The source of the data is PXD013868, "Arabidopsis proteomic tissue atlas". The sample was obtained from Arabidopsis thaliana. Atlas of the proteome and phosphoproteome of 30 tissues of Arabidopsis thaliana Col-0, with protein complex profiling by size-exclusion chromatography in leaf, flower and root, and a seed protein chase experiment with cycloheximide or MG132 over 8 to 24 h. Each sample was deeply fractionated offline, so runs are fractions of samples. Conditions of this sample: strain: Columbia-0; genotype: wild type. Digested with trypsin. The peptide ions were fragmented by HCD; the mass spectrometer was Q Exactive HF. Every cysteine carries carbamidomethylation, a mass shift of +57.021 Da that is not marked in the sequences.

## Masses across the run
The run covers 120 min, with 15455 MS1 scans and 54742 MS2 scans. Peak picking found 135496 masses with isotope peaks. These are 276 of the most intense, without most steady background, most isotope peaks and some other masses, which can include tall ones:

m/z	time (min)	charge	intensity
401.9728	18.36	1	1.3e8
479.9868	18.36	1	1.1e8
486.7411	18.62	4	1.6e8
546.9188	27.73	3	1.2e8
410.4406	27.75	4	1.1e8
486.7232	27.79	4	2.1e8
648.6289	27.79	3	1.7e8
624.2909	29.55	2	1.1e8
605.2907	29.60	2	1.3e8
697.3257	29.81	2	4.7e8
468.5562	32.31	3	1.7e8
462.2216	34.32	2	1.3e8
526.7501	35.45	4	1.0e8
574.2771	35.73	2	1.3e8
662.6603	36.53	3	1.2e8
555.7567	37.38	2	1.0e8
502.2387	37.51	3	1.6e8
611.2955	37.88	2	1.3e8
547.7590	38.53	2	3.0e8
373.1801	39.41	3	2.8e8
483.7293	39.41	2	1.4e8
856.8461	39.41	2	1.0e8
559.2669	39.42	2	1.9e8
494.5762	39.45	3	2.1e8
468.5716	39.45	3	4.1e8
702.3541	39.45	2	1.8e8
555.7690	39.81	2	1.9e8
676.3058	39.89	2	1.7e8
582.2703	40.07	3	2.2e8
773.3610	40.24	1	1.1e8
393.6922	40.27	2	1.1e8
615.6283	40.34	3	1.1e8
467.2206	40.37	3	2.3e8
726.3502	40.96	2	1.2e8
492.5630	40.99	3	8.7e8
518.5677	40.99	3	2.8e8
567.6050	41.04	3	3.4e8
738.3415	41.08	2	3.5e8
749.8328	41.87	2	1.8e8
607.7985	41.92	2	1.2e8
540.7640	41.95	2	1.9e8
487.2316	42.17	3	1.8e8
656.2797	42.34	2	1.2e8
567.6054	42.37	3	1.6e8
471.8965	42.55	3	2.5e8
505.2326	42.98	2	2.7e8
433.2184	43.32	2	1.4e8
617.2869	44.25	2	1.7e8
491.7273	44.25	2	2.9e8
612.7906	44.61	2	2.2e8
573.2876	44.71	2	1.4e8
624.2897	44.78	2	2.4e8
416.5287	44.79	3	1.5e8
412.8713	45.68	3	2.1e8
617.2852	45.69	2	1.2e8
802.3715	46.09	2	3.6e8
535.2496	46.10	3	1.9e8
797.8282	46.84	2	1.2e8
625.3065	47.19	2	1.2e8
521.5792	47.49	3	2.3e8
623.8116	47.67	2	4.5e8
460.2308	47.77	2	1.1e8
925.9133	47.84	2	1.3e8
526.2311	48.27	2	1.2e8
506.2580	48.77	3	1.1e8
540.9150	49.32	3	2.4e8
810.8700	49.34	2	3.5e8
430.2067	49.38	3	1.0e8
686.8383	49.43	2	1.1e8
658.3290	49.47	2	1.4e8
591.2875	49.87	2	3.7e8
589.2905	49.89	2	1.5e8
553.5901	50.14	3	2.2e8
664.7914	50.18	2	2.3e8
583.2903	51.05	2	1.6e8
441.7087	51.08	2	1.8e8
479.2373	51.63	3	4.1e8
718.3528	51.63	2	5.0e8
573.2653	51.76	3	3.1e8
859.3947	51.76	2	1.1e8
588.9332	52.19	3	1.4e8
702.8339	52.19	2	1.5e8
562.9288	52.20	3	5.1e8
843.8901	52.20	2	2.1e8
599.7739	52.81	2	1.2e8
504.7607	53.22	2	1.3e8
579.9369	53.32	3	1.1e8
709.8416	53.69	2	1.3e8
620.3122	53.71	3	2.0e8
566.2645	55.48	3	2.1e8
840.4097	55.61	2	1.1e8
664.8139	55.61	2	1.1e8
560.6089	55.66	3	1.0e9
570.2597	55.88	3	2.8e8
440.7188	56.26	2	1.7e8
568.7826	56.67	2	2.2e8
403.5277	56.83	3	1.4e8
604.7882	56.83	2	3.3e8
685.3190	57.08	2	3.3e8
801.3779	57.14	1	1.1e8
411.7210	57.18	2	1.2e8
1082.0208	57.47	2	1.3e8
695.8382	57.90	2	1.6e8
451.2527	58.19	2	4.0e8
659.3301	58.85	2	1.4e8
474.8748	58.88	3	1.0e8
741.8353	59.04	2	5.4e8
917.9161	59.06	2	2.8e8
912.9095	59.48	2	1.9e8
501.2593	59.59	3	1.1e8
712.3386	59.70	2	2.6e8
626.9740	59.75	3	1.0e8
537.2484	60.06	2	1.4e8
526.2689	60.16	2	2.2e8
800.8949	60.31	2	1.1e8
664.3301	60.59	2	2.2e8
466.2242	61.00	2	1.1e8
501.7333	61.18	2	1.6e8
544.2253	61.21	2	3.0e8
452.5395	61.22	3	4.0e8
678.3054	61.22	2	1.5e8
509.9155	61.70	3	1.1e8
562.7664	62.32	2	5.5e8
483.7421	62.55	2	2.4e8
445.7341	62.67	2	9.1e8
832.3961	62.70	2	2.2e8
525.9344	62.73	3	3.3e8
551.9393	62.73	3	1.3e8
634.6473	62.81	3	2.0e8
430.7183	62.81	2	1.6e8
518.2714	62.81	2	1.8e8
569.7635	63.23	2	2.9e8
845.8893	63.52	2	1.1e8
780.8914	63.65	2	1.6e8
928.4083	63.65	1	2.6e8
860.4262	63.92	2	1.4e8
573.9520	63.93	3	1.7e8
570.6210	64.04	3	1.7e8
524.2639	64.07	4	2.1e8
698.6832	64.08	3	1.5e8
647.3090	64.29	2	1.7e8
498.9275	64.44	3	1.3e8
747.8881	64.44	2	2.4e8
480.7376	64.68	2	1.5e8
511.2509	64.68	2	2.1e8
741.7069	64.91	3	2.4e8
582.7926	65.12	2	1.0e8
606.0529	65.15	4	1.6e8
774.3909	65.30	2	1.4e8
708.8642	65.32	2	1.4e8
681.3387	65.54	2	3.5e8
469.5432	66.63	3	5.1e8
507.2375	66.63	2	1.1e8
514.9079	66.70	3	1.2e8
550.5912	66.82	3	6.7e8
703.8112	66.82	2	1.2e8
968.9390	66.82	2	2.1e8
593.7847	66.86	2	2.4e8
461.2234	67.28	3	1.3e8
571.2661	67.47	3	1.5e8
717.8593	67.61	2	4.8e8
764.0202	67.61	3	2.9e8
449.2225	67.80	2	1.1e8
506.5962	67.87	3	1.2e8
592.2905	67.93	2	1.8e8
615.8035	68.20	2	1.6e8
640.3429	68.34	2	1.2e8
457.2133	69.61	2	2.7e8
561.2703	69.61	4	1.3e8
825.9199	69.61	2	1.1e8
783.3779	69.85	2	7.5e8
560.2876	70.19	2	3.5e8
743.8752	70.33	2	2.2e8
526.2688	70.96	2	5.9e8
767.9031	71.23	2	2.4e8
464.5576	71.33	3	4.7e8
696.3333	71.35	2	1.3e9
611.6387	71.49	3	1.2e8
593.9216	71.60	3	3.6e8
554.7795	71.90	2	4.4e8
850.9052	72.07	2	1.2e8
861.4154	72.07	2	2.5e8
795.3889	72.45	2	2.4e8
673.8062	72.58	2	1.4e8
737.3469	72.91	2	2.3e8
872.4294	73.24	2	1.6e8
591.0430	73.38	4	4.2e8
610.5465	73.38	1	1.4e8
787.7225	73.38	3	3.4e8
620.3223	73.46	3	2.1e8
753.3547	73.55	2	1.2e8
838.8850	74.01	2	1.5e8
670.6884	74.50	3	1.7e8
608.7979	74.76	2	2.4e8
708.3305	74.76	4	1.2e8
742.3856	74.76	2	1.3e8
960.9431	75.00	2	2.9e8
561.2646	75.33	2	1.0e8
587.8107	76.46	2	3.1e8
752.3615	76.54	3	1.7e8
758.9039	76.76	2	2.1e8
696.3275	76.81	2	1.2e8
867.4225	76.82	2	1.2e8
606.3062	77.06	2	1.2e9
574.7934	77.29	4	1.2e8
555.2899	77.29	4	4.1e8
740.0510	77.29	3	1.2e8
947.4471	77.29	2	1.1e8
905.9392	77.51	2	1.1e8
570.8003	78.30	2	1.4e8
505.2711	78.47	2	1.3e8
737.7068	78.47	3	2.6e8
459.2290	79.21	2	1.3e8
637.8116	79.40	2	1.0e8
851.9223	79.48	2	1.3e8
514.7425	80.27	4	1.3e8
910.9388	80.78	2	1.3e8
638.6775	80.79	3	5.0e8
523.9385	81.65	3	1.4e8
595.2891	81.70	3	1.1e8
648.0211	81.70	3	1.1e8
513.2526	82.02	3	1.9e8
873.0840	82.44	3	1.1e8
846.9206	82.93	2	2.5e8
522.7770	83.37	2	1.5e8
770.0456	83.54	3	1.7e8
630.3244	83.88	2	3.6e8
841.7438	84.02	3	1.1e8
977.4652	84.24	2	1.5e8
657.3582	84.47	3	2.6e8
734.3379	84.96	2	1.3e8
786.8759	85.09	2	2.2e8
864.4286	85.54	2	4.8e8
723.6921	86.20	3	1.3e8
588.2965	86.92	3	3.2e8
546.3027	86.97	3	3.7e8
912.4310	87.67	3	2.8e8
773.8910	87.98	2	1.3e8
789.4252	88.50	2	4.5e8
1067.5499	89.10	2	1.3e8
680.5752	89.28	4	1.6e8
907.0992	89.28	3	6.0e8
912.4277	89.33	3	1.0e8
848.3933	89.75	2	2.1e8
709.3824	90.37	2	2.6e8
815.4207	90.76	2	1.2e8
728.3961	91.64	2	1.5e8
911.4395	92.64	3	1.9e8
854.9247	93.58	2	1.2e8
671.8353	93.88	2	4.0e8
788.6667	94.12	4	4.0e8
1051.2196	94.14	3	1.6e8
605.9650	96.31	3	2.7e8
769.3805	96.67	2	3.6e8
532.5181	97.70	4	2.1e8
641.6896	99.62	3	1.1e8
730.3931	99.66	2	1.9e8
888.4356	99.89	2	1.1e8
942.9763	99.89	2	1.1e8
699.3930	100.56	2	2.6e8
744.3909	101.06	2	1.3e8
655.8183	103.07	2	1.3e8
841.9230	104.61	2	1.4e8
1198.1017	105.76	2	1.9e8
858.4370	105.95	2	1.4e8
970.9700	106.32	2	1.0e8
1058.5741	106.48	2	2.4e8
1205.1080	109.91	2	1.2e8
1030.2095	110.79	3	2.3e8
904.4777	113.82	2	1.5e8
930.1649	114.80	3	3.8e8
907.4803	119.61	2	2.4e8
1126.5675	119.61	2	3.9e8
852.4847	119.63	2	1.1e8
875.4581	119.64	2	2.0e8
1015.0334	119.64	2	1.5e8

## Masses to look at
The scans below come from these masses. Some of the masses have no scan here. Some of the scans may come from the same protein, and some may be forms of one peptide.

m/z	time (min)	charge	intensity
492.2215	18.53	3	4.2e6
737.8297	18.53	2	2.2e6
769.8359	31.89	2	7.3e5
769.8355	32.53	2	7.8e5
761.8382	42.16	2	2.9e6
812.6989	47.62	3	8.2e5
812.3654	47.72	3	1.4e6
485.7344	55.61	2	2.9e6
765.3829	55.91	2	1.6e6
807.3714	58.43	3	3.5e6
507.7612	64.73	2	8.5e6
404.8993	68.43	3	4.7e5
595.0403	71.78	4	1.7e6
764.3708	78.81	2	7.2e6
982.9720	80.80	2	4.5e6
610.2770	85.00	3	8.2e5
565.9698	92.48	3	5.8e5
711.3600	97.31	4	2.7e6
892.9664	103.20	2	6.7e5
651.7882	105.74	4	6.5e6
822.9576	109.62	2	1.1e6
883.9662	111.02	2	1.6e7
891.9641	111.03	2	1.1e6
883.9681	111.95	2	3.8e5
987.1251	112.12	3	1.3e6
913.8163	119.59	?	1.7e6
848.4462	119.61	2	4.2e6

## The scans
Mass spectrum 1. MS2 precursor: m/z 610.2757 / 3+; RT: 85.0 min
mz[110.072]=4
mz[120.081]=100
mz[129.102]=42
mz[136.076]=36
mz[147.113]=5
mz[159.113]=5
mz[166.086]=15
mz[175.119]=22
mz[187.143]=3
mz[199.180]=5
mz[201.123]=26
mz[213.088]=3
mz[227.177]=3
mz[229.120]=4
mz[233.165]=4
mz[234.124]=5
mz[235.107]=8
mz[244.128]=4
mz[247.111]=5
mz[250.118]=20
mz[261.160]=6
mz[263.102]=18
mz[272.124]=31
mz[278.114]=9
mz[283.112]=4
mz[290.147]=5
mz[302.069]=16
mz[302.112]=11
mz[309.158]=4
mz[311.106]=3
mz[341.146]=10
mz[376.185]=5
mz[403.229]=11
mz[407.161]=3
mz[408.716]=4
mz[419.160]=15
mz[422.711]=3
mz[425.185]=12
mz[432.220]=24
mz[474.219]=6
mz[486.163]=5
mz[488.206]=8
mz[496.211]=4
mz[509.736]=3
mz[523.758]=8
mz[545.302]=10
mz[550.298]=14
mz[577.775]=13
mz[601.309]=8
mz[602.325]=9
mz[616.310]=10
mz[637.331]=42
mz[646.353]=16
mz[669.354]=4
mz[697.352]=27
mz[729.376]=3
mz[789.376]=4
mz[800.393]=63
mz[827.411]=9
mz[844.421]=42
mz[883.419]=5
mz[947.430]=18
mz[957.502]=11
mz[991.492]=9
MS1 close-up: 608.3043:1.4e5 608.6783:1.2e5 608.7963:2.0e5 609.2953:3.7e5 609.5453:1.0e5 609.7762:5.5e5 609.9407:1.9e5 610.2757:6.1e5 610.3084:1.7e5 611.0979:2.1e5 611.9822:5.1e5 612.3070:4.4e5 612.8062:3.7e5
Labelled peaks: none made
Putative peptide: not identified
A peptide near this m/z would explain some peaks: GDVM(ox)YSFLDR, 2+, precursor 609.78. Ions: y(1) at 175.119 | b(3) at 272.124 | y(2) at 290.147 | y(3) at 403.229 | b(4) at 419.160 | y(4) at 550.298 | y(5) at 637.331 | y(6) at 800.393 | y(7) at 947.430

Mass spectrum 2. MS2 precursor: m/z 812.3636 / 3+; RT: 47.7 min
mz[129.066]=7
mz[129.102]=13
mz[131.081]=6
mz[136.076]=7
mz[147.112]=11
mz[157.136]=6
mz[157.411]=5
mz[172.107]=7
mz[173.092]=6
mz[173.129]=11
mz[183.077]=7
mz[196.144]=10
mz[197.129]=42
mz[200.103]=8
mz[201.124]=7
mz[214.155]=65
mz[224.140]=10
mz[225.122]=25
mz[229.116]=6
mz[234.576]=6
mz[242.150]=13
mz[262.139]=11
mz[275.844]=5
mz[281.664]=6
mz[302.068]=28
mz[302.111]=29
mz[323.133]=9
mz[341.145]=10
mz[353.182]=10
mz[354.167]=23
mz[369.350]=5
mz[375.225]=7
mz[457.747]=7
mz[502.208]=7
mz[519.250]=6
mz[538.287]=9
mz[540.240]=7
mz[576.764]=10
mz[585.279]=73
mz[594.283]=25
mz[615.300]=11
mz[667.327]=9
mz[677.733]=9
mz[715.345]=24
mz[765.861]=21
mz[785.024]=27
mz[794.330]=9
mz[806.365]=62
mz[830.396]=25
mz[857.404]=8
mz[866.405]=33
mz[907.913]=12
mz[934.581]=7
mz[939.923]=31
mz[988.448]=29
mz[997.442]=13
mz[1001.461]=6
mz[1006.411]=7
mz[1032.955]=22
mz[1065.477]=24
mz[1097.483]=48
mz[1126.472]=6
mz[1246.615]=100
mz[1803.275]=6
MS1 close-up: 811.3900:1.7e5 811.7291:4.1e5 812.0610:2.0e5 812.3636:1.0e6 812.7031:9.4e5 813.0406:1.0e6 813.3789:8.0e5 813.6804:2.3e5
Labelled peaks: int. TA at 173.092 | a(2) at 214.155 | b(2)-H2O at 224.140 | b(2)-NH3 at 225.122 | b(2) at 242.150 | b(3)-H2O at 353.182 | b(3)-NH3 at 354.167 | y(7)++ at 457.747 | b(5)-NH3 at 540.240 | y(9)++ at 615.300 | y(11)++ at 715.345 | y(12)++ at 765.861 | p-H2O+++ at 806.365 | y(14)-H2O++ at 857.404 | y(14)++ at 866.405 | y(15)++ at 939.923 | y(16)-H2O++ at 988.448 | y(16)++ at 997.442 | b(9) at 1006.411 | y(17)++ at 1032.955 | y(18)-CH4SO++ at 1065.477 | y(18)++ at 1097.483
Putative peptide: QIEADM(ox)SNTAEWEQRPTQER
Match confidence: strong, 90%
From: Probable ubiquitin conjugation factor E4 (PUB1, Q9LF41)

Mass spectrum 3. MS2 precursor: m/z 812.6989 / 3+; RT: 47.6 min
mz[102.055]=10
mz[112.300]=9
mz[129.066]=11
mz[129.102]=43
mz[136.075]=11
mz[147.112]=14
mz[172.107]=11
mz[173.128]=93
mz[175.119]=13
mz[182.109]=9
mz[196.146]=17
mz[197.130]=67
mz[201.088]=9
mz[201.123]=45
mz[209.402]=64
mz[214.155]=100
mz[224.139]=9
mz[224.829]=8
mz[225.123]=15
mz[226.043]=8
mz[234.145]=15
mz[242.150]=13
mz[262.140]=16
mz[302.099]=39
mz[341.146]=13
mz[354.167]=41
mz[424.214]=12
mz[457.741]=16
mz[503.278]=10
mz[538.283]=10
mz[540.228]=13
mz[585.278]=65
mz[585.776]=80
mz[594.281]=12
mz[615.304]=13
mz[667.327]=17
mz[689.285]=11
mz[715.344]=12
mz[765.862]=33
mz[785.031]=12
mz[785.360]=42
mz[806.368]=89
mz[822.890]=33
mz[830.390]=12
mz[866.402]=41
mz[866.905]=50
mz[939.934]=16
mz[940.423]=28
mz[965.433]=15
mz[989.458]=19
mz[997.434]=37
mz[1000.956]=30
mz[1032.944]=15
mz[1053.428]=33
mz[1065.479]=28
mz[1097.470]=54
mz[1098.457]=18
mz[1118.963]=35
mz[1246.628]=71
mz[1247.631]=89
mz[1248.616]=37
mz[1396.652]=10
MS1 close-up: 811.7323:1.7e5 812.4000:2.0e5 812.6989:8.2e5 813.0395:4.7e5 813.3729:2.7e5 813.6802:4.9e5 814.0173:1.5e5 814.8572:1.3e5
Labelled peaks: imm E at 102.055 | y(1) at 175.119 | a(2) at 214.155 | b(2)-H2O at 224.139 | b(2)-NH3 at 225.123 | b(2) at 242.150 | b(3)-NH3 at 354.167 | b(4)-H2O at 424.214 | y(7)++ at 457.741 | b(5)-NH3 at 540.228 | y(9)++ at 615.304 | y(11)++ at 715.344 | y(12)++ at 765.862 | p-H2O+++ at 806.368 | y(13)++ at 822.890 | y(14)++ at 866.402 | y(14)++ 13C at 866.905 | y(15)++ at 939.934 | y(16)-CH4SO++ at 965.433 | y(16)++ at 997.434 | y(17)-CH4SO++ at 1000.956 | y(17)++ at 1032.944 | y(18)-CH4SO++ at 1065.479 | y(18)++ at 1097.470
Putative peptide: QIEADM(ox)SNTAEWEQRPTQER picked at isotope +1
Match confidence: very strong, 98%
From: Probable ubiquitin conjugation factor E4 (PUB1, Q9LF41)

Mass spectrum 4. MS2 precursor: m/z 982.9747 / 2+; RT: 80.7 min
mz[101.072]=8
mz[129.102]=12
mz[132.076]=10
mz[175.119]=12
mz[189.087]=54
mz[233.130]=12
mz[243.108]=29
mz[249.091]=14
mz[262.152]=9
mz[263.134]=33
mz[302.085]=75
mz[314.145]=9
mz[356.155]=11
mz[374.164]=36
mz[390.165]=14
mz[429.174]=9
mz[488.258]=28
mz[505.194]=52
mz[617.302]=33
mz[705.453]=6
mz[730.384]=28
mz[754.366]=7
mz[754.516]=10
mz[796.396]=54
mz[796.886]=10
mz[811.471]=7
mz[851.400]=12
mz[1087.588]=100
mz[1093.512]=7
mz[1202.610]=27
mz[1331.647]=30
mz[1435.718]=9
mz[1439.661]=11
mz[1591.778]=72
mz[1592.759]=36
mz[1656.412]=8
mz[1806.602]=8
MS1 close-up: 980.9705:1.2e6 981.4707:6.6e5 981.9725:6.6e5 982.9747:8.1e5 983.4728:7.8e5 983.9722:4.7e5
Labelled peaks: imm Q at 101.072 | y(1) at 175.119 | b(2) at 189.087 | int. GQQ at 314.145 | b(4)-H2O at 356.155 | b(4) at 374.164 | int. PYE at 390.165 | y(4) at 488.258 | int. PYED at 505.194 | y(5) at 617.302 | y(6) at 730.384 | y(13)++ at 796.396 | y(9) at 1087.588 | y(10) at 1202.610 | y(11) at 1331.647 | y(13) at 1591.778
Putative peptide: STGQPYEDPFLLEGQQR
Match confidence: very strong, 99%
From: Beta-1,4-N-acetylglucosaminyltransferase family protein (At2g13290, Q9SKF0)

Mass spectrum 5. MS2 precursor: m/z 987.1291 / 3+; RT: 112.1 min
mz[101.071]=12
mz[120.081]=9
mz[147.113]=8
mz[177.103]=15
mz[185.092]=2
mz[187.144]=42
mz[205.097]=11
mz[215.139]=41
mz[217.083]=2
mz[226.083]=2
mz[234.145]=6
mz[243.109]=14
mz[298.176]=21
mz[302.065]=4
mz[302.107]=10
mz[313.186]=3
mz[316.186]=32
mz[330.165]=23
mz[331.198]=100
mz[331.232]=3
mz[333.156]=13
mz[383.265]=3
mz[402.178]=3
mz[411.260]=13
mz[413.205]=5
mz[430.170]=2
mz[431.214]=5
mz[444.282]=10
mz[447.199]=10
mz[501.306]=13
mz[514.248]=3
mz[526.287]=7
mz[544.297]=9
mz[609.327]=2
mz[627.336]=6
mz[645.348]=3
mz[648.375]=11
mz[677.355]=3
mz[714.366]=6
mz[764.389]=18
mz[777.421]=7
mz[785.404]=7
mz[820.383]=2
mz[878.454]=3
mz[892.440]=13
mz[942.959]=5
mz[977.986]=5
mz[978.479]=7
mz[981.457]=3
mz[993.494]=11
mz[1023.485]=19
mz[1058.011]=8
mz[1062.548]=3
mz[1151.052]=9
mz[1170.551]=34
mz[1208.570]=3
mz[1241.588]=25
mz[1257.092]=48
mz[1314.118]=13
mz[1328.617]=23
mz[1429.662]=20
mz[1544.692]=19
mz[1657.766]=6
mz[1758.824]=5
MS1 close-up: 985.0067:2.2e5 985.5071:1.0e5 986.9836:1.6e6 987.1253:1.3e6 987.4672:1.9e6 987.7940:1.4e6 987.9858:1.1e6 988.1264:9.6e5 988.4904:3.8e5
Labelled peaks: imm Q at 101.071 | imm F at 120.081 | a(2) at 177.103 | b(2) at 205.097 | b(3) at 333.156 | b(4)-NH3 at 430.170 | b(4) at 447.199 | y(7) at 677.355 | y(8) at 764.389 | y(16)++ at 878.454 | y(17)++ at 942.959 | p-NH3+++ at 981.457 | y(18)++ at 993.494 | y(19)++ at 1058.011 | y(11) at 1062.548 | y(20)++ at 1151.052 | y(21)++ at 1208.570 | y(22)++ at 1257.092 | y(23)++ at 1314.118
Putative peptide: GFQNPDWETEFNRFENAISSGSASIR
Match confidence: strong, 90%
From: ARM repeat superfamily protein (At3g20170, Q9LJY1)
Further peaks fit a co-eluting peptide: TLTLDTSAFMDEFGLPSK, 2+, precursor 986.98. Ions: y(1) at 147.113 | b(2) at 215.139 | y(2) at 234.145 | b(3) at 316.186 | y(3) at 331.198 | y(4) at 444.282 | y(5) at 501.306 | b(5) at 544.297 | b(6) at 645.348 | y(6) at 648.375 | y(7) at 777.421 | y(8) at 892.440 | y(9) at 1023.485 | y(10) at 1170.551 | y(11) at 1241.588 | y(12) at 1328.617 | y(13) at 1429.662 | y(14) at 1544.692 | y(16) at 1758.824

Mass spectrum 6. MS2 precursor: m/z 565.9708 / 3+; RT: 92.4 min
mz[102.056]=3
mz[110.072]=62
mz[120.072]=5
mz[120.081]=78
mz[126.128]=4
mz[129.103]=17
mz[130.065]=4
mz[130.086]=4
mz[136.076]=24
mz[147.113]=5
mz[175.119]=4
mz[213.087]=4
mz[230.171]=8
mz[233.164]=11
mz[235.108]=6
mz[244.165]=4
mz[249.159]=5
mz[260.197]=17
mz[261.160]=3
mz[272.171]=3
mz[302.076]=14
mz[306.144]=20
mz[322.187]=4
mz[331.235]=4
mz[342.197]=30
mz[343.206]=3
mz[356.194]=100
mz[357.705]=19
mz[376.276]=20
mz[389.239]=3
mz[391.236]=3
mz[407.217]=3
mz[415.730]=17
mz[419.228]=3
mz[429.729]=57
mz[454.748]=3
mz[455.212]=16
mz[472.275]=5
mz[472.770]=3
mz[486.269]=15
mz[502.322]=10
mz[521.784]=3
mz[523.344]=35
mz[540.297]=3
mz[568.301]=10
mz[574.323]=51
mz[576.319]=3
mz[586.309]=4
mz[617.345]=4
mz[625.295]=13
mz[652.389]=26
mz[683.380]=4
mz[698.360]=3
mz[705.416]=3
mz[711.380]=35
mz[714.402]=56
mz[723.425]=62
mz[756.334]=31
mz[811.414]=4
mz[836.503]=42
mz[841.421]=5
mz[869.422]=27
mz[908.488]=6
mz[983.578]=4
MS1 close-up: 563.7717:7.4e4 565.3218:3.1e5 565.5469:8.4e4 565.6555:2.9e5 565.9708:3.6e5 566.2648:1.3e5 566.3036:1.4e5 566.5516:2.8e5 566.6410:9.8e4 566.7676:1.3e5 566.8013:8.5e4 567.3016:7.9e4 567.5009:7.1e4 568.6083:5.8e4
Labelled peaks: imm E at 102.056 | imm H at 110.072 | y(1)-H2O at 129.103 | y(1)-NH3 at 130.086 | y(1) at 147.113 | y(2) at 260.197 | b(3) at 322.187 | y(6)++ at 357.705 | y(3) at 389.239 | int. PDIE at 455.212 | y(4) at 502.322 | int. PDIEL at 568.301 | y(5) at 617.345 | b(6) at 625.295 | y(6) at 714.402 | b(7) at 756.334 | a(8) at 841.421 | b(8) at 869.422
Putative peptide: AHLTSDMLIPDIELK
Match confidence: very strong, 99%
From: Probable ubiquitin conjugation factor E4 (PUB1, Q9LF41)

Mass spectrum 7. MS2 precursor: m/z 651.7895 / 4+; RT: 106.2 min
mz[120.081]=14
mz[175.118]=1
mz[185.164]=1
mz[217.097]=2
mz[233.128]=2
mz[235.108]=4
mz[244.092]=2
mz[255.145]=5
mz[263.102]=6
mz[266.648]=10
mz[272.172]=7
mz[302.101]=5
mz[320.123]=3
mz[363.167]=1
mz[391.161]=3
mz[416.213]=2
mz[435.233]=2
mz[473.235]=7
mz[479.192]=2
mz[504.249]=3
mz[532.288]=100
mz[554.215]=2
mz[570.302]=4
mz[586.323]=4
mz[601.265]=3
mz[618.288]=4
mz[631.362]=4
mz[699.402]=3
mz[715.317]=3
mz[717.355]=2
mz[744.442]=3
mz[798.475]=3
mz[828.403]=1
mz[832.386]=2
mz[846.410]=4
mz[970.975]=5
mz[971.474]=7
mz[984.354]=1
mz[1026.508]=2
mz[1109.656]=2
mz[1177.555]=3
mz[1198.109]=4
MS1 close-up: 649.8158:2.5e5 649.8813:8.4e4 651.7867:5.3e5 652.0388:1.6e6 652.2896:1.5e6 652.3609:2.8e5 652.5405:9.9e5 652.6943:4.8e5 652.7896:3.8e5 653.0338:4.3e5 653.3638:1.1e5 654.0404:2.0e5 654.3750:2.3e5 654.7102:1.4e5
Labelled peaks: none made
Putative peptide: no peptide assigned

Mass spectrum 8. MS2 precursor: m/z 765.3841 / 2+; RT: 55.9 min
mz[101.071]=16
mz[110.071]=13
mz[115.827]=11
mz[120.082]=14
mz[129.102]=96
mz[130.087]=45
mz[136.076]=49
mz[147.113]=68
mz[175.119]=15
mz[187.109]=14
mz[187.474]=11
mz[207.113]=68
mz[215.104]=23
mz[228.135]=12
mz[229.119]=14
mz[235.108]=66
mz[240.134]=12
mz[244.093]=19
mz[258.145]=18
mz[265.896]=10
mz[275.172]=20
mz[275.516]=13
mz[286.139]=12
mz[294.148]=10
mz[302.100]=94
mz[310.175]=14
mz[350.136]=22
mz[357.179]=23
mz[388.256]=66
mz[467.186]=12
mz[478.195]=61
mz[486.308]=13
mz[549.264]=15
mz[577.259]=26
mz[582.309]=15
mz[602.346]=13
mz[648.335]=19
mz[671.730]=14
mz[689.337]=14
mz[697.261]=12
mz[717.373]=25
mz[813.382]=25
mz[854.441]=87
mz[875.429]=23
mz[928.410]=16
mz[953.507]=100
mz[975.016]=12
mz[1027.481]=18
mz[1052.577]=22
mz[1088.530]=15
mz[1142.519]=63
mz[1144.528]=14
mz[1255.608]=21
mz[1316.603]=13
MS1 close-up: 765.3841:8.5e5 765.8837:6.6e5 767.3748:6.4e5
Labelled peaks: imm Q at 101.071 | imm H at 110.071 | y(1)-H2O at 129.102 | y(1)-NH3 at 130.087 | imm Y at 136.076 | y(1) at 147.113 | int. DV-CO at 187.109 | a(2) at 207.113 | int. DV at 215.104 | int. QV at 228.135 | int. DL at 229.119 | b(2) at 235.108 | int. DQ at 244.093 | y(2)-NH3 at 258.145 | y(2) at 275.172 | b(3) at 350.136 | int. DLQ at 357.179 | y(3) at 388.256 | int. HDVD at 467.186 | b(4) at 478.195 | a(5) at 549.264 | b(5) at 577.259 | y(10)-NH3++ at 582.309 | y(5) at 602.346 | y(11)++ at 648.335 | y(6) at 717.373 | b(7) at 813.382 | y(7) at 854.441 | b(8) at 928.410 | y(8) at 953.507 | b(9) at 1027.481 | y(9) at 1052.577 | b(10) at 1142.519 | b(11) at 1255.608
Putative peptide: AYDQVVHDVDLQK
Match confidence: very strong, 99%
From: 1-deoxy-D-xylulose-5-phosphate synthase, chloroplastic (DXS, Q38854)

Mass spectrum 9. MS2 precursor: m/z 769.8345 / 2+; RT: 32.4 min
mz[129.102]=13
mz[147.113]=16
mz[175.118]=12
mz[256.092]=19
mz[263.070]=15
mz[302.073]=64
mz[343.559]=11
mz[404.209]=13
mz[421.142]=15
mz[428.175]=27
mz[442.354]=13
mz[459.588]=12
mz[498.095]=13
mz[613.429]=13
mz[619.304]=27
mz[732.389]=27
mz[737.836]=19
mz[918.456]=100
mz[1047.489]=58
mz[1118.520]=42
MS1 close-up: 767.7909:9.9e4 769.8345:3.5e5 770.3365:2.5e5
Labelled peaks: y(1)-H2O at 129.102 | y(1) at 147.113 | b(3)-H2O at 256.092 | int. DM(ox) at 263.070 | y(3) at 404.209 | b(4) at 421.142 | b(5)-CH4SO at 428.175 | y(5) at 619.304 | y(6) at 732.389 | p-CH4SO++ at 737.836 | y(8) at 918.456 | y(9) at 1047.489 | y(10) at 1118.520
Putative peptide: GTDM(ox)AEGELSQQEK
Match confidence: very strong, 99%
From: E3 ubiquitin-protein ligase RGLG4 (RGLG4, Q9SAL0)

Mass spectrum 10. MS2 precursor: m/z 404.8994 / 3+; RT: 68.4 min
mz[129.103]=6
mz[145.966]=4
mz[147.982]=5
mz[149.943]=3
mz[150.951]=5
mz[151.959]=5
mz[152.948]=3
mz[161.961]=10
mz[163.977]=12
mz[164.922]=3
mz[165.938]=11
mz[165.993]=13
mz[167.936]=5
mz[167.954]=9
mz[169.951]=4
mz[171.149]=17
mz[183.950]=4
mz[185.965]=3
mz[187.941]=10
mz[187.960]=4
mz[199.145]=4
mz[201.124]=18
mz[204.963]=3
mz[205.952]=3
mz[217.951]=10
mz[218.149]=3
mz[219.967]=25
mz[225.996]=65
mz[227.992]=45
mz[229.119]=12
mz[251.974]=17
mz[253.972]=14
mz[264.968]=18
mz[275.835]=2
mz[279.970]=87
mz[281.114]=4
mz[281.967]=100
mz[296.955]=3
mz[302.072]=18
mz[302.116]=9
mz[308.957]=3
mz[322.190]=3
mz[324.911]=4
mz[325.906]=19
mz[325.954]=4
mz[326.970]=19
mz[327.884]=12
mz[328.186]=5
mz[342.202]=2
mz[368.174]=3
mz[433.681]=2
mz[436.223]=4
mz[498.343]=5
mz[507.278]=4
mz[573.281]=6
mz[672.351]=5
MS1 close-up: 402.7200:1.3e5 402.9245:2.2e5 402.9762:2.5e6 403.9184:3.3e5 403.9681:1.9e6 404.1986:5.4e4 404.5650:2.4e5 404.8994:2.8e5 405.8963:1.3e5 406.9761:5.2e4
Labelled peaks: none made
Putative peptide: not identified

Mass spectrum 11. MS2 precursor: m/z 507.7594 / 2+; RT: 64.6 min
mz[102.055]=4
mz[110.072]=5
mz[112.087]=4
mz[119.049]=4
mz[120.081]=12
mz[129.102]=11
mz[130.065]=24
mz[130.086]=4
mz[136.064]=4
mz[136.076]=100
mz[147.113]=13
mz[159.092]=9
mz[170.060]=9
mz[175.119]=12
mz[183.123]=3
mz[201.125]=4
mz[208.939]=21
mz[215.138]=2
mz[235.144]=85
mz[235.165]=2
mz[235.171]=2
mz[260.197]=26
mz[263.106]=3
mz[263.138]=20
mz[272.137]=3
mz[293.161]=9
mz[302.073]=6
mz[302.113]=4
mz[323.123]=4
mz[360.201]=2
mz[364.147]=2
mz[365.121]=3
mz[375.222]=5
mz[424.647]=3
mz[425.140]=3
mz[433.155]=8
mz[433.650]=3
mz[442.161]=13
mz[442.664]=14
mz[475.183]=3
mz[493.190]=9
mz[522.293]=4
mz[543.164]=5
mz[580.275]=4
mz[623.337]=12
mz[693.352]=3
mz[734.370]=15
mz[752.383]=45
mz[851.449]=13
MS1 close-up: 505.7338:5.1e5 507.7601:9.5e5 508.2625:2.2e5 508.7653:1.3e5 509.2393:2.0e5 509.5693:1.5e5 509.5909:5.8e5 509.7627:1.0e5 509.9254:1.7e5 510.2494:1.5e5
Labelled peaks: imm E at 102.055 | imm F at 120.081 | y(1)-H2O at 129.102 | y(1)-NH3 at 130.086 | imm Y at 136.076 | y(1) at 147.113 | a(2) at 235.144 | y(2) at 260.197 | b(2) at 263.138 | int. TFD at 364.147 | y(3) at 375.222 | int. ETFD at 493.190 | y(4) at 522.293 | y(5) at 623.337 | y(6)-H2O at 734.370 | y(6) at 752.383 | y(7) at 851.449
Putative peptide: YVETFDLK
Match confidence: very strong, 99%
From: Protein yippee-like At4g27740 (At4g27740, Q2V3E2)

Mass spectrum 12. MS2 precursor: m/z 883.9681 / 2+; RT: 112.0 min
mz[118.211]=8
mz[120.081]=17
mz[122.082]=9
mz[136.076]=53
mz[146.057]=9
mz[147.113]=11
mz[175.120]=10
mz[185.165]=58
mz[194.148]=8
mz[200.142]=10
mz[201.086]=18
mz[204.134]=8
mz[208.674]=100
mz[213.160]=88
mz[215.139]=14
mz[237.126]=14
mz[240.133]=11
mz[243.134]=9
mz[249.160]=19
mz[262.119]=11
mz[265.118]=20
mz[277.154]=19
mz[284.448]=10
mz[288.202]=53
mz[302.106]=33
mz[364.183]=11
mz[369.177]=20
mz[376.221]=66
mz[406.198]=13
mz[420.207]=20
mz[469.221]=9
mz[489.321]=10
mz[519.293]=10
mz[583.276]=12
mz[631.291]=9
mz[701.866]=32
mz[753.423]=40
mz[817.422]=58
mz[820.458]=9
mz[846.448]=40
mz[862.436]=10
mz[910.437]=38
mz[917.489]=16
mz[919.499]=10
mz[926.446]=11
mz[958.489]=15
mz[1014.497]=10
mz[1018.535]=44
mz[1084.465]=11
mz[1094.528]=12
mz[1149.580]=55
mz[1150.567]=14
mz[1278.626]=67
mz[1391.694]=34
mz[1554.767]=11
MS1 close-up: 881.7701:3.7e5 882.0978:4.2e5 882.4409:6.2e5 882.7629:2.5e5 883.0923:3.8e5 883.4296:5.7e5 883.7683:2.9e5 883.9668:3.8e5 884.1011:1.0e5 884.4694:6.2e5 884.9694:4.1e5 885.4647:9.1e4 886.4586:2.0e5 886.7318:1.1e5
Labelled peaks: imm Y at 136.076 | y(1) at 147.113 | a(2) at 185.165 | int. AE at 201.086 | y(2) at 204.134 | b(2) at 213.160 | int. LE-CO at 215.139 | int. LE at 243.134 | int. YL-CO at 249.160 | int. YL at 277.154 | b(3) at 376.221 | int. YLE at 406.198 | y(4) at 420.207 | y(12)-NH3++ at 631.291 | y(8) at 846.448 | y(9) at 917.489 | y(10) at 1018.535 | y(11) at 1149.580 | y(12) at 1278.626 | y(13) at 1391.694 | y(14) at 1554.767
Putative peptide: IVYLEMTAAEILSEGK
Match confidence: very strong, 99%
From: Probable ubiquitin conjugation factor E4 (PUB1, Q9LF41)

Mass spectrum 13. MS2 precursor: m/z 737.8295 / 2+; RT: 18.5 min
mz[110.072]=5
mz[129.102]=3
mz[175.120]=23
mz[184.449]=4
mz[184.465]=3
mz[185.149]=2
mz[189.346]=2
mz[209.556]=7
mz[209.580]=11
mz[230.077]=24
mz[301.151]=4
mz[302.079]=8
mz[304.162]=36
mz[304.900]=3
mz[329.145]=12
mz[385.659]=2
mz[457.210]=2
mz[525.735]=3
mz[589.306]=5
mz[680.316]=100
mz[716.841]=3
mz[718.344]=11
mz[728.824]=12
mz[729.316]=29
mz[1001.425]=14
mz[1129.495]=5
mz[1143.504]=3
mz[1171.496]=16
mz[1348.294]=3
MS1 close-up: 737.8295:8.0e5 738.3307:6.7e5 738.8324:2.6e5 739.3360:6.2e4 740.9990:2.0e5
Labelled peaks: y(1) at 175.120 | b(2) at 230.077 | a(3) at 301.151 | y(2) at 304.162 | b(3) at 329.145 | y(4) at 589.306 | y(12)++ at 680.316 | y(5) at 718.344 | p-H2O++ at 728.824 | p-NH3++ at 729.316 | y(9)-NH3 at 1001.425 | y(10)-NH3 at 1129.495 | a(11) at 1143.504 | b(11) at 1171.496
Putative peptide: DNVQGGGEEREER
Match confidence: very strong, 99%
From: S5 DRBM domain-containing protein (At1g64880, A0A178WD24)

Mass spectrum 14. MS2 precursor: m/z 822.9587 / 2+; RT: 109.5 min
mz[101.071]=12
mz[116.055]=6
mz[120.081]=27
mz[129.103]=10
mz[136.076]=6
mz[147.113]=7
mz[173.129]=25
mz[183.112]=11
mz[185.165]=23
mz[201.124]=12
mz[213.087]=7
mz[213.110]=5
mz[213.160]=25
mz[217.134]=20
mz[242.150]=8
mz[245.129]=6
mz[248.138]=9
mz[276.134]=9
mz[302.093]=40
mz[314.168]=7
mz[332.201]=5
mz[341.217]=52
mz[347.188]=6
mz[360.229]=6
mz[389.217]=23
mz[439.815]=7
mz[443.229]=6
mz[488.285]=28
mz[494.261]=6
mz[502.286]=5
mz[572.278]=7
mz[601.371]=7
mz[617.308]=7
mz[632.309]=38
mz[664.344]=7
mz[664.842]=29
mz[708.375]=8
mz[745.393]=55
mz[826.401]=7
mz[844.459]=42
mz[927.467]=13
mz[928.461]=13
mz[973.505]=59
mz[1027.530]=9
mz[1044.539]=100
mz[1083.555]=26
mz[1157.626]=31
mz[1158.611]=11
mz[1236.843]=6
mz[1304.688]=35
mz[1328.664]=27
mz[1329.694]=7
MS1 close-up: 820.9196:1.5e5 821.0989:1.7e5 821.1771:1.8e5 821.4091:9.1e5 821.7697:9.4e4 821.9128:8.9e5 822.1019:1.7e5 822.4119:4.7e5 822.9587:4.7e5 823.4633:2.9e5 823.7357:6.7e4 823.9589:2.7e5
Labelled peaks: imm Q at 101.071 | imm F at 120.081 | a(2) at 185.165 | b(2) at 213.160 | int. LQ at 242.150 | int. QF-CO at 248.138 | int. QF at 276.134 | int. LAE at 314.168 | b(3) at 341.217 | int. LQF at 389.217 | b(4) at 488.285 | b(5) at 601.371 | y(6) at 632.309 | y(7) at 745.393 | y(8) at 844.459 | y(9) at 973.505 | y(10) at 1044.539 | y(11) at 1157.626 | y(12) at 1304.688
Putative peptide: VLQFLAEVINANASR
Match confidence: very strong, 99%
From: Probable ubiquitin conjugation factor E4 (PUB1, Q9LF41)

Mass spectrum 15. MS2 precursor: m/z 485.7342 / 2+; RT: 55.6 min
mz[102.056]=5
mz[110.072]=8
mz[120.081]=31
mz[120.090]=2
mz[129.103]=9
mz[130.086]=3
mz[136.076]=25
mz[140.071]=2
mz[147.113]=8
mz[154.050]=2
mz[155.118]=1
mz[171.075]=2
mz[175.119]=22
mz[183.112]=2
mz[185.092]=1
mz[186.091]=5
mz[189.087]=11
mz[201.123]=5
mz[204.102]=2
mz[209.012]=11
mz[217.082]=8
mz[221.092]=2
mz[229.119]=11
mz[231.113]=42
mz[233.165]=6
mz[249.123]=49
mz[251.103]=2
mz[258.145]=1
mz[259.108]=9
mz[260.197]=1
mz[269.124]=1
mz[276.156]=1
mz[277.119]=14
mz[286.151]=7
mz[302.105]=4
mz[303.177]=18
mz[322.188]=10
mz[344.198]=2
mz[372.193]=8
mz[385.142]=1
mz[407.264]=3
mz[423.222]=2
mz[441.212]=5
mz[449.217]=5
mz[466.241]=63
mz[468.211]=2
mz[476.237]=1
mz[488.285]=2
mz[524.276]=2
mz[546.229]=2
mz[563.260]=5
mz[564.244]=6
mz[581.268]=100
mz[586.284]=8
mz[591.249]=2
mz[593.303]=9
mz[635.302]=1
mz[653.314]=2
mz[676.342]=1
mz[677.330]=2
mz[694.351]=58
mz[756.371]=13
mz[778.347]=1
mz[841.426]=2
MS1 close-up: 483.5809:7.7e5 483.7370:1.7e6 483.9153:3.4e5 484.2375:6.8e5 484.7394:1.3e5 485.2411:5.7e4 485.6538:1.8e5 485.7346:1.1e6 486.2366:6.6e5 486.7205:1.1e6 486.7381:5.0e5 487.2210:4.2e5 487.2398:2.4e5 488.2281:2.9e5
Labelled peaks: a(1) at 102.056 | imm F at 120.081 | imm Y at 136.076 | y(1) at 175.119 | int. LD-CO at 201.123 | int. LD at 229.119 | a(2) at 249.123 | b(2)-H2O at 259.108 | b(2) at 277.119 | y(2)-NH3 at 286.151 | y(2) at 303.177 | b(3)-H2O at 372.193 | y(3)-NH3 at 449.217 | y(3) at 466.241 | y(4)-H2O at 563.260 | y(4)-NH3 at 564.244 | y(4) at 581.268 | y(5)-H2O at 676.342 | y(5)-NH3 at 677.330 | y(5) at 694.351 | b(6)-H2O at 778.347 | y(6) at 841.426
Putative peptide: EFLDYQR
Match confidence: very strong, 99%
From: Beta-1,4-N-acetylglucosaminyltransferase family protein (At2g13290, Q9SKF0)

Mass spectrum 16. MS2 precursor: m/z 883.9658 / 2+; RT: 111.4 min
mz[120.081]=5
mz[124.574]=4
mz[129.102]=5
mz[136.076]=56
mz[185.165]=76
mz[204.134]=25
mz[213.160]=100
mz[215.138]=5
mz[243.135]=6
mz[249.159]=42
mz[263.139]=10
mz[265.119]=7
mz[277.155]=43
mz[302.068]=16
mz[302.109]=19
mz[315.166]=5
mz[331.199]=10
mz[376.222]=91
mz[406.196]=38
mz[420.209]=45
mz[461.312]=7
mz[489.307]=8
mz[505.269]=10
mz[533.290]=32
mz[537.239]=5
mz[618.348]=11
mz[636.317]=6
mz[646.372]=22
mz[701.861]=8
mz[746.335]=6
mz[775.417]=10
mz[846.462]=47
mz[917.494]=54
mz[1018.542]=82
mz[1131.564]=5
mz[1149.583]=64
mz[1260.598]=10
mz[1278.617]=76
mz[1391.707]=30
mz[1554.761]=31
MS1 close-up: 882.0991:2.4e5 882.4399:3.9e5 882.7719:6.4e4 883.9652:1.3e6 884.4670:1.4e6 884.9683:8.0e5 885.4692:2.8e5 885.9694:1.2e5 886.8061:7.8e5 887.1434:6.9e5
Same precursor as scan 12. Recurring here: scan 12's y(4), y(8), y(9), y(10), y(11), y(12), y(13) and y(14).
Labelled peaks: y(1)-H2O at 129.102 | imm Y at 136.076 | a(2) at 185.165 | y(2) at 204.134 | b(2) at 213.160 | int. LE-CO at 215.138 | int. LE at 243.135 | int. YL-CO at 249.159 | int. VY at 263.139 | int. YL at 277.155 | y(3)-H2O at 315.166 | b(3) at 376.222 | int. YLE at 406.196 | y(4) at 420.209 | a(4) at 461.312 | b(4) at 489.307 | int. VYLE at 505.269 | y(5) at 533.290 | int. YLEM at 537.239 | b(5) at 618.348 | y(6) at 646.372 | y(7) at 775.417 | y(8) at 846.462 | y(9) at 917.494 | y(10) at 1018.542 | y(11)-H2O at 1131.564 | y(11) at 1149.583 | y(12) at 1278.617 | y(13) at 1391.707 | y(14) at 1554.761
Putative peptide: IVYLEMTAAEILSEGK
Match confidence: very strong, 99%
From: Probable ubiquitin conjugation factor E4 (PUB1, Q9LF41)

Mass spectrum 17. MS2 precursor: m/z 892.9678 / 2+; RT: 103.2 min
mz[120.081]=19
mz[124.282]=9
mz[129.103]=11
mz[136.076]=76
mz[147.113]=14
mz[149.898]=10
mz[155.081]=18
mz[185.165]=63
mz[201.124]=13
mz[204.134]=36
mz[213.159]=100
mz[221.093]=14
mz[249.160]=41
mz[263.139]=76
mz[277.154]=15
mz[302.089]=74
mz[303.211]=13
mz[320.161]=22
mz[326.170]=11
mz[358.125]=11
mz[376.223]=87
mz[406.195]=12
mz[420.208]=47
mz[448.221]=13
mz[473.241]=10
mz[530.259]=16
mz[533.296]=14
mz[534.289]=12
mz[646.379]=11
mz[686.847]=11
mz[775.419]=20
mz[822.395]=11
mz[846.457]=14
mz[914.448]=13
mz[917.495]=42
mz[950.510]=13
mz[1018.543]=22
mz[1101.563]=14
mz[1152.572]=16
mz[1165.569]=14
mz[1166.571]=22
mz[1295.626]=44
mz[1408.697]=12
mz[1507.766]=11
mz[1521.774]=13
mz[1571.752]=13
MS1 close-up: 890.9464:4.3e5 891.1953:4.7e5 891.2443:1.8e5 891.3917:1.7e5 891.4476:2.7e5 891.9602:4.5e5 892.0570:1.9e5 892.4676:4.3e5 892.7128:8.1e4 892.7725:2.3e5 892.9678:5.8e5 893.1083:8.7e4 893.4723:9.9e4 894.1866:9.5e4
Labelled peaks: y(1)-H2O at 129.103 | imm Y at 136.076 | y(1) at 147.113 | a(2) at 185.165 | int. LS at 201.124 | y(2) at 204.134 | b(2) at 213.159 | int. YL-CO at 249.160 | int. VY at 263.139 | int. YL at 277.154 | b(3) at 376.223 | int. YLE at 406.195 | y(4) at 420.208 | y(5) at 533.296 | y(6) at 646.379 | y(7) at 775.419 | y(8) at 846.457 | y(9) at 917.495 | y(10) at 1018.543 | y(11) at 1165.569 | y(11) 13C at 1166.571
Putative peptide: IVYLEM(ox)TAAEILSEGK picked at isotope +2
Match confidence: very strong, 99%
From: Probable ubiquitin conjugation factor E4 (PUB1, Q9LF41)

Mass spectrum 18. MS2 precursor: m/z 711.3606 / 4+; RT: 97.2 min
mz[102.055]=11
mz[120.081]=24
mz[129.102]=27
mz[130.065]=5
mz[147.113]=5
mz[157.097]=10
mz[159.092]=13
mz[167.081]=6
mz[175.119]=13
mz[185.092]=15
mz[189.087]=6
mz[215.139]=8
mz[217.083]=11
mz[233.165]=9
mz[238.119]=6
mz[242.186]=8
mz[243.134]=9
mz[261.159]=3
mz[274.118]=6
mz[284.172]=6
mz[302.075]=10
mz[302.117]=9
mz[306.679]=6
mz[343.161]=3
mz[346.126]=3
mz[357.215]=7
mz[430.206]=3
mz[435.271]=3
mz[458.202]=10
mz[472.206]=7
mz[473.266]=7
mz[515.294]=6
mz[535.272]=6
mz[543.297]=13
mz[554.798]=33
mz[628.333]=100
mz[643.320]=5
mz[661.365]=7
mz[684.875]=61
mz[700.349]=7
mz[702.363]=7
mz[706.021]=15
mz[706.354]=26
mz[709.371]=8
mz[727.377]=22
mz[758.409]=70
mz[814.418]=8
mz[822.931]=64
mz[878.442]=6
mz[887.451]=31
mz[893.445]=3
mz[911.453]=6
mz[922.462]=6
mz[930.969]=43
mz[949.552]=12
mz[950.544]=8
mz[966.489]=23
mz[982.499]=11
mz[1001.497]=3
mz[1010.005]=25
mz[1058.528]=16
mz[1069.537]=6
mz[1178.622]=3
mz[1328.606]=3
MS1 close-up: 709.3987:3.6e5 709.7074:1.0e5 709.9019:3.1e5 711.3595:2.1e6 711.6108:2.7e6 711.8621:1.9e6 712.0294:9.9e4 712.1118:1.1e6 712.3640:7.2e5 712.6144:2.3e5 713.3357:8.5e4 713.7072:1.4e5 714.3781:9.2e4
Labelled peaks: imm E at 102.055 | imm F at 120.081 | int. PS-CO at 157.097 | imm W at 159.092 | int. PS-H2O at 167.081 | y(1) at 175.119 | int. PS at 185.092 | int. SE-CO at 189.087 | int. SE at 217.083 | int. FI-CO at 233.165 | b(2) at 242.186 | int. FI at 261.159 | int. SPSA at 343.161 | int. SEE at 346.126 | b(3) at 357.215 | int. KDW at 430.206 | y(3) at 435.271 | int. PSASE at 472.206 | y(7)++ at 473.266 | a(4) at 515.294 | b(10)++ at 535.272 | b(4) at 543.297 | y(8)++ at 554.798 | y(9)++ at 628.333 | y(5) at 661.365 | y(10)++ at 684.875 | y(17)+++ at 706.021 | y(17)+++ 13C at 706.354 | b(6)-H2O at 709.371 | b(6) at 727.377 | y(11)++ at 758.409 | y(12)-NH3++ at 814.418 | y(12)++ at 822.931 | y(13)-H2O++ at 878.442 | y(13)++ at 887.451 | b(8)-H2O at 893.445 | y(14)-NH3++ at 922.462 | y(14)++ at 930.969 | y(15)++ at 966.489 | b(9) at 982.499 | y(16)-NH3++ at 1001.497 | y(16)++ at 1010.005 | y(17)++ at 1058.528 | b(10) at 1069.537
Putative peptide: LKDWPSPSASEEFIFYQRPEFIR
Match confidence: very strong, 99%
From: E3 ubiquitin-protein ligase JMJ24 (JMJ24, F4HZD1)

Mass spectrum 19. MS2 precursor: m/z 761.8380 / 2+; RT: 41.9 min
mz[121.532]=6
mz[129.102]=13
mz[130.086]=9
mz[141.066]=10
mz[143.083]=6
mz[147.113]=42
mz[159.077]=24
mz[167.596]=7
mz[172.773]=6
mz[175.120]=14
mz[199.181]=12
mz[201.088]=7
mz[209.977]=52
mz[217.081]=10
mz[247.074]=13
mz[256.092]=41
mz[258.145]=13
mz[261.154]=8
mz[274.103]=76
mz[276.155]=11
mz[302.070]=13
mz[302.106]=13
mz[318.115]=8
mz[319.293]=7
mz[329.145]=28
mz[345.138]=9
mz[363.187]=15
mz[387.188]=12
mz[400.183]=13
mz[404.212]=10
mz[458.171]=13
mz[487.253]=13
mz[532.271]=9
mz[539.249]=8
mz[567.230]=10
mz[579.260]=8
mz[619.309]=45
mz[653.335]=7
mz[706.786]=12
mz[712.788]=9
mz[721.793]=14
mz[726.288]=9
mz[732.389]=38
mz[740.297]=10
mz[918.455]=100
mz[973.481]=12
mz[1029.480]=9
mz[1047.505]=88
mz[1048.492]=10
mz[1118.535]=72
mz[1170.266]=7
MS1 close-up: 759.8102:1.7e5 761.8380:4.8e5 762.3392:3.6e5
Compared with scan 9, the neutral mass is about 15.99 Da lighter. Shared peaks include scan 9's y(1), y(3), y(5), y(6), y(8), y(9) and y(10).
Labelled peaks: y(1)-H2O at 129.102 | y(1)-NH3 at 130.086 | b(2)-H2O at 141.066 | y(1) at 147.113 | b(2) at 159.077 | int. AE at 201.088 | int. TD at 217.081 | int. DM at 247.074 | b(3)-H2O at 256.092 | y(2)-H2O at 258.145 | b(3) at 274.103 | y(2) at 276.155 | y(3)-NH3 at 387.188 | y(3) at 404.212 | b(5)-H2O at 458.171 | y(4) at 532.271 | y(5) at 619.309 | y(6) at 732.389 | y(8) at 918.455 | y(9)-H2O at 1029.480 | y(9) at 1047.505 | y(10) at 1118.535
Putative peptide: GTDMAEGELSQQEK
Match confidence: very strong, 99%
From: E3 ubiquitin-protein ligase RGLG4 (RGLG4, Q9SAL0)

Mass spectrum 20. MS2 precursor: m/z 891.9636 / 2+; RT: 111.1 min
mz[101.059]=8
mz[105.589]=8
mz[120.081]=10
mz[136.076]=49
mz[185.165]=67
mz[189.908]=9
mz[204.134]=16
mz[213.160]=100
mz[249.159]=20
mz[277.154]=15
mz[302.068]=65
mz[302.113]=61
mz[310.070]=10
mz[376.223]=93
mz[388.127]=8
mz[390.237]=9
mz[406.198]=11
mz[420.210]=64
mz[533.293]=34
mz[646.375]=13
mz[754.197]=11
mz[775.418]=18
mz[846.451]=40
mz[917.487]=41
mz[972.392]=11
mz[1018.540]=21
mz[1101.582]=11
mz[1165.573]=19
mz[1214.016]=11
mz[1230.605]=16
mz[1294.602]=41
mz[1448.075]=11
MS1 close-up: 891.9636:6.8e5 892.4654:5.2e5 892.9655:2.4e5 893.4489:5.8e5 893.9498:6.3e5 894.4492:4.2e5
Compared with scan 12, the neutral mass is about 15.99 Da heavier. Recurring here: that scan's b(2), b(3), y(2), y(4), y(8), y(9) and y(10). Moved by the same mass: scan 12's y(11) to 1165.573.
Labelled peaks: imm Y at 136.076 | a(2) at 185.165 | y(2) at 204.134 | b(2) at 213.160 | int. YL-CO at 249.159 | int. YL at 277.154 | b(3) at 376.223 | int. YLE at 406.198 | y(4) at 420.210 | y(5) at 533.293 | y(6) at 646.375 | y(7) at 775.418 | y(8) at 846.451 | y(9) at 917.487 | y(10) at 1018.540 | y(11)-CH4SO at 1101.582 | y(11) at 1165.573
Putative peptide: IVYLEM(ox)TAAEILSEGK
Match confidence: very strong, 99%
From: Probable ubiquitin conjugation factor E4 (PUB1, Q9LF41)

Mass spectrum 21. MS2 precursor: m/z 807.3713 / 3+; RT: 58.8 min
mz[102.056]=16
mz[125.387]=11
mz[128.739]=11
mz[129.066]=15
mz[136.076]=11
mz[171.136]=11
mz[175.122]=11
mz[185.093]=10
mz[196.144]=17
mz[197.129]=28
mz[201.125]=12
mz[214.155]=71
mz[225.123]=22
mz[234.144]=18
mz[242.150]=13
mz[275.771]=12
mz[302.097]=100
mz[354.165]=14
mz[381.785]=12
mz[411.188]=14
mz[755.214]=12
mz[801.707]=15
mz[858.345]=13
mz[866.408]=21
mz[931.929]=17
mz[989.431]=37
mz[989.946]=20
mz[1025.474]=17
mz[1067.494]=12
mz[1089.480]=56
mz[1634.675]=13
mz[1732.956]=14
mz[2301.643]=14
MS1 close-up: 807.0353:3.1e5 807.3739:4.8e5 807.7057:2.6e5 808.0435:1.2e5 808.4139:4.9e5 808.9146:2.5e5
Labelled peaks: imm E at 102.056 | y(1) at 175.122 | a(2) at 214.155 | b(2)-NH3 at 225.123 | b(2) at 242.150 | b(3)-NH3 at 354.165 | y(14)++ at 866.408 | y(15)++ at 931.929 | y(18)++ at 1089.480
Putative peptide: QIEADMSNTAEWEQRPTQER picked at isotope +1
Match confidence: strong, 90%
From: Probable ubiquitin conjugation factor E4 (PUB1, Q9LF41)

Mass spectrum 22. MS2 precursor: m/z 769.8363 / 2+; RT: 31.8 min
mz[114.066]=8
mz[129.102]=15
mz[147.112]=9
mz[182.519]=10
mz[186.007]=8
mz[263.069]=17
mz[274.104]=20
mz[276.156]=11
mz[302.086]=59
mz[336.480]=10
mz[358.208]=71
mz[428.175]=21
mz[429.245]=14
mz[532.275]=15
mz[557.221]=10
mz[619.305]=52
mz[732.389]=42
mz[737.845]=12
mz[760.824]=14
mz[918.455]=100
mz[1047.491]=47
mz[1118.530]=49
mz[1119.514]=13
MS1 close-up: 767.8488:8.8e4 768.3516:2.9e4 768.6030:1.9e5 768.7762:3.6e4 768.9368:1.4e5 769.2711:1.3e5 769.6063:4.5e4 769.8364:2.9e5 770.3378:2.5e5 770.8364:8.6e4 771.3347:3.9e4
The same precursor as scan 9. Shared peaks include scan 9's y(1), y(5), y(6), y(8), y(9) and y(10).
Labelled peaks: y(1)-H2O at 129.102 | y(1) at 147.112 | int. DM(ox) at 263.069 | b(3) at 274.104 | y(2) at 276.156 | b(5)-CH4SO at 428.175 | y(4) at 532.275 | b(6)-CH4SO at 557.221 | y(5) at 619.305 | y(6) at 732.389 | p-H2O++ at 760.824 | y(8) at 918.455 | y(9) at 1047.491 | y(10) at 1118.530
Putative peptide: GTDM(ox)AEGELSQQEK
Match confidence: very strong, 99%
From: E3 ubiquitin-protein ligase RGLG4 (RGLG4, Q9SAL0)

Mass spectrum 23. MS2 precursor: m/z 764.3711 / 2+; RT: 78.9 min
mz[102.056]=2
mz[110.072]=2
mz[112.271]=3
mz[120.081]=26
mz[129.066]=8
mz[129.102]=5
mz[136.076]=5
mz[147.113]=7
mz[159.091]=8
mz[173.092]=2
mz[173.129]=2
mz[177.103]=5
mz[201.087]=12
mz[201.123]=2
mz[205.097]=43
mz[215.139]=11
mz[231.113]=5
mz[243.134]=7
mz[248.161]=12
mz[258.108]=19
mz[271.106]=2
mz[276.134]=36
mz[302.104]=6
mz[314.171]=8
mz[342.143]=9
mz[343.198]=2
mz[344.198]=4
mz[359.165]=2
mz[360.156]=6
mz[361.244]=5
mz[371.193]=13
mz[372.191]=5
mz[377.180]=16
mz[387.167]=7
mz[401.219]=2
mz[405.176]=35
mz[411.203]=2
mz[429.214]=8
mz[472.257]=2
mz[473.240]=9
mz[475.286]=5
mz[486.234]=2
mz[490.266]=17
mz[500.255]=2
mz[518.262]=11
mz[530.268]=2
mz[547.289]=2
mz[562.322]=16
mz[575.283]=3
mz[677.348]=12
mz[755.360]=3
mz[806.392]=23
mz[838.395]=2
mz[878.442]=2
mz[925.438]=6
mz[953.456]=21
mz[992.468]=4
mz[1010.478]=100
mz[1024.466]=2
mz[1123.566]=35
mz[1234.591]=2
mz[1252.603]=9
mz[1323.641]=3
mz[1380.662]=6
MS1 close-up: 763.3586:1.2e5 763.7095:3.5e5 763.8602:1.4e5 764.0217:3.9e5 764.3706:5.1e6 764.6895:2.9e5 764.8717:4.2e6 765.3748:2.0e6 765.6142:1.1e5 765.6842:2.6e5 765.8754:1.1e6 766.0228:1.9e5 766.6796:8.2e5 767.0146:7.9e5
Labelled peaks: imm E at 102.056 | imm F at 120.081 | int. GA at 129.066 | y(1)-H2O at 129.102 | y(1) at 147.113 | int. AE-CO at 173.092 | a(2) at 177.103 | int. AE at 201.087 | b(2) at 205.097 | int. LT at 215.139 | int. EL at 243.134 | y(2) at 248.161 | int. GAE at 258.108 | b(3) at 276.134 | int. AEL at 314.171 | y(3) at 361.244 | int. GAEL at 371.193 | a(4) at 377.180 | b(4)-H2O at 387.167 | b(4) at 405.176 | y(4) at 475.286 | a(5) at 490.266 | b(5)-H2O at 500.255 | b(5) at 518.262 | a(6) at 547.289 | y(5) at 562.322 | b(6) at 575.283 | y(6) at 677.348 | p-H2O++ at 755.360 | y(7) at 806.392 | y(8) at 953.456 | y(9)-H2O at 992.468 | y(9) at 1010.478 | y(10) at 1123.566 | y(11)-H2O at 1234.591 | y(11) at 1252.603 | y(12) at 1323.641 | y(13) at 1380.662
Putative peptide: FGAELGFEDSNLTK
Match confidence: very strong, 99%
From: E3 ubiquitin-protein ligase JMJ24 (JMJ24, F4HZD1)

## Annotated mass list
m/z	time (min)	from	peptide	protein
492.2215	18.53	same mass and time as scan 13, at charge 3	DNVQGGGEEREER	S5 DRBM domain-containing protein (A0A178WD24)
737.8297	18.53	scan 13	DNVQGGGEEREER	S5 DRBM domain-containing protein (A0A178WD24)
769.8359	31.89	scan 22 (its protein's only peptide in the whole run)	GTDM(ox)AEGELSQQEK	RGLG4 (rests on one peptide)
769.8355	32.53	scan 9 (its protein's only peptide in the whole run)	GTDM(ox)AEGELSQQEK	RGLG4 (rests on one peptide)
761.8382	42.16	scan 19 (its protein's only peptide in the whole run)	GTDMAEGELSQQEK	RGLG4 (rests on one peptide)
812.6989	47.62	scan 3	QIEADM(ox)SNTAEWEQRPTQER picked at isotope +1	PUB1
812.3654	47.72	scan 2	QIEADM(ox)SNTAEWEQRPTQER	PUB1
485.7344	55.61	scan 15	EFLDYQR	Beta-1,4-N-acetylglucosaminyltransferase family protein (Q9SKF0)
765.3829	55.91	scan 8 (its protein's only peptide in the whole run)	AYDQVVHDVDLQK	DXS (rests on one peptide)
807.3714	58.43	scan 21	QIEADMSNTAEWEQRPTQER picked at isotope +1	PUB1
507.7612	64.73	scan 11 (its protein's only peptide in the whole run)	YVETFDLK	At4g27740 (rests on one peptide)
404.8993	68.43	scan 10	unknown	-
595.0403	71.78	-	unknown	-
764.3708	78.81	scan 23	FGAELGFEDSNLTK	JMJ24
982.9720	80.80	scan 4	STGQPYEDPFLLEGQQR	Beta-1,4-N-acetylglucosaminyltransferase family protein (Q9SKF0)
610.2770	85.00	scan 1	unknown	-
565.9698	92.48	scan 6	AHLTSDMLIPDIELK	PUB1
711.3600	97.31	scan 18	LKDWPSPSASEEFIFYQRPEFIR	JMJ24
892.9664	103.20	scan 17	IVYLEM(ox)TAAEILSEGK picked at isotope +2	PUB1
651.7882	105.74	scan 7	unknown	-
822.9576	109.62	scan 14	VLQFLAEVINANASR	PUB1
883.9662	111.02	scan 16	IVYLEMTAAEILSEGK	PUB1
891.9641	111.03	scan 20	IVYLEM(ox)TAAEILSEGK	PUB1
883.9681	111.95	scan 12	IVYLEMTAAEILSEGK	PUB1
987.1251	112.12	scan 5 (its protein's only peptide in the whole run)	GFQNPDWETEFNRFENAISSGSASIR	ARM repeat superfamily protein (Q9LJY1) (rests on one peptide)
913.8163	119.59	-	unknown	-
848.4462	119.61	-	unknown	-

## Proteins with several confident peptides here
- Scans 2, 3, 6, 12, 14, 16, 17, 20 and 21: 4 peptides of Probable ubiquitin conjugation factor E4 (PUB1, Q9LF41). These scans cover residues 36-51, 337-351, 760-779 and 987-1001 of its 1038 residues.
- Scans 4 and 15: 2 peptides of Beta-1,4-N-acetylglucosaminyltransferase family protein (At2g13290, Q9SKF0). These scans cover residues 153-169 and 292-298 of its 361 residues.
- Scans 18 and 23: 2 peptides of E3 ubiquitin-protein ligase JMJ24 (JMJ24, F4HZD1). These scans cover residues 589-611 and 912-925 of its 944 residues.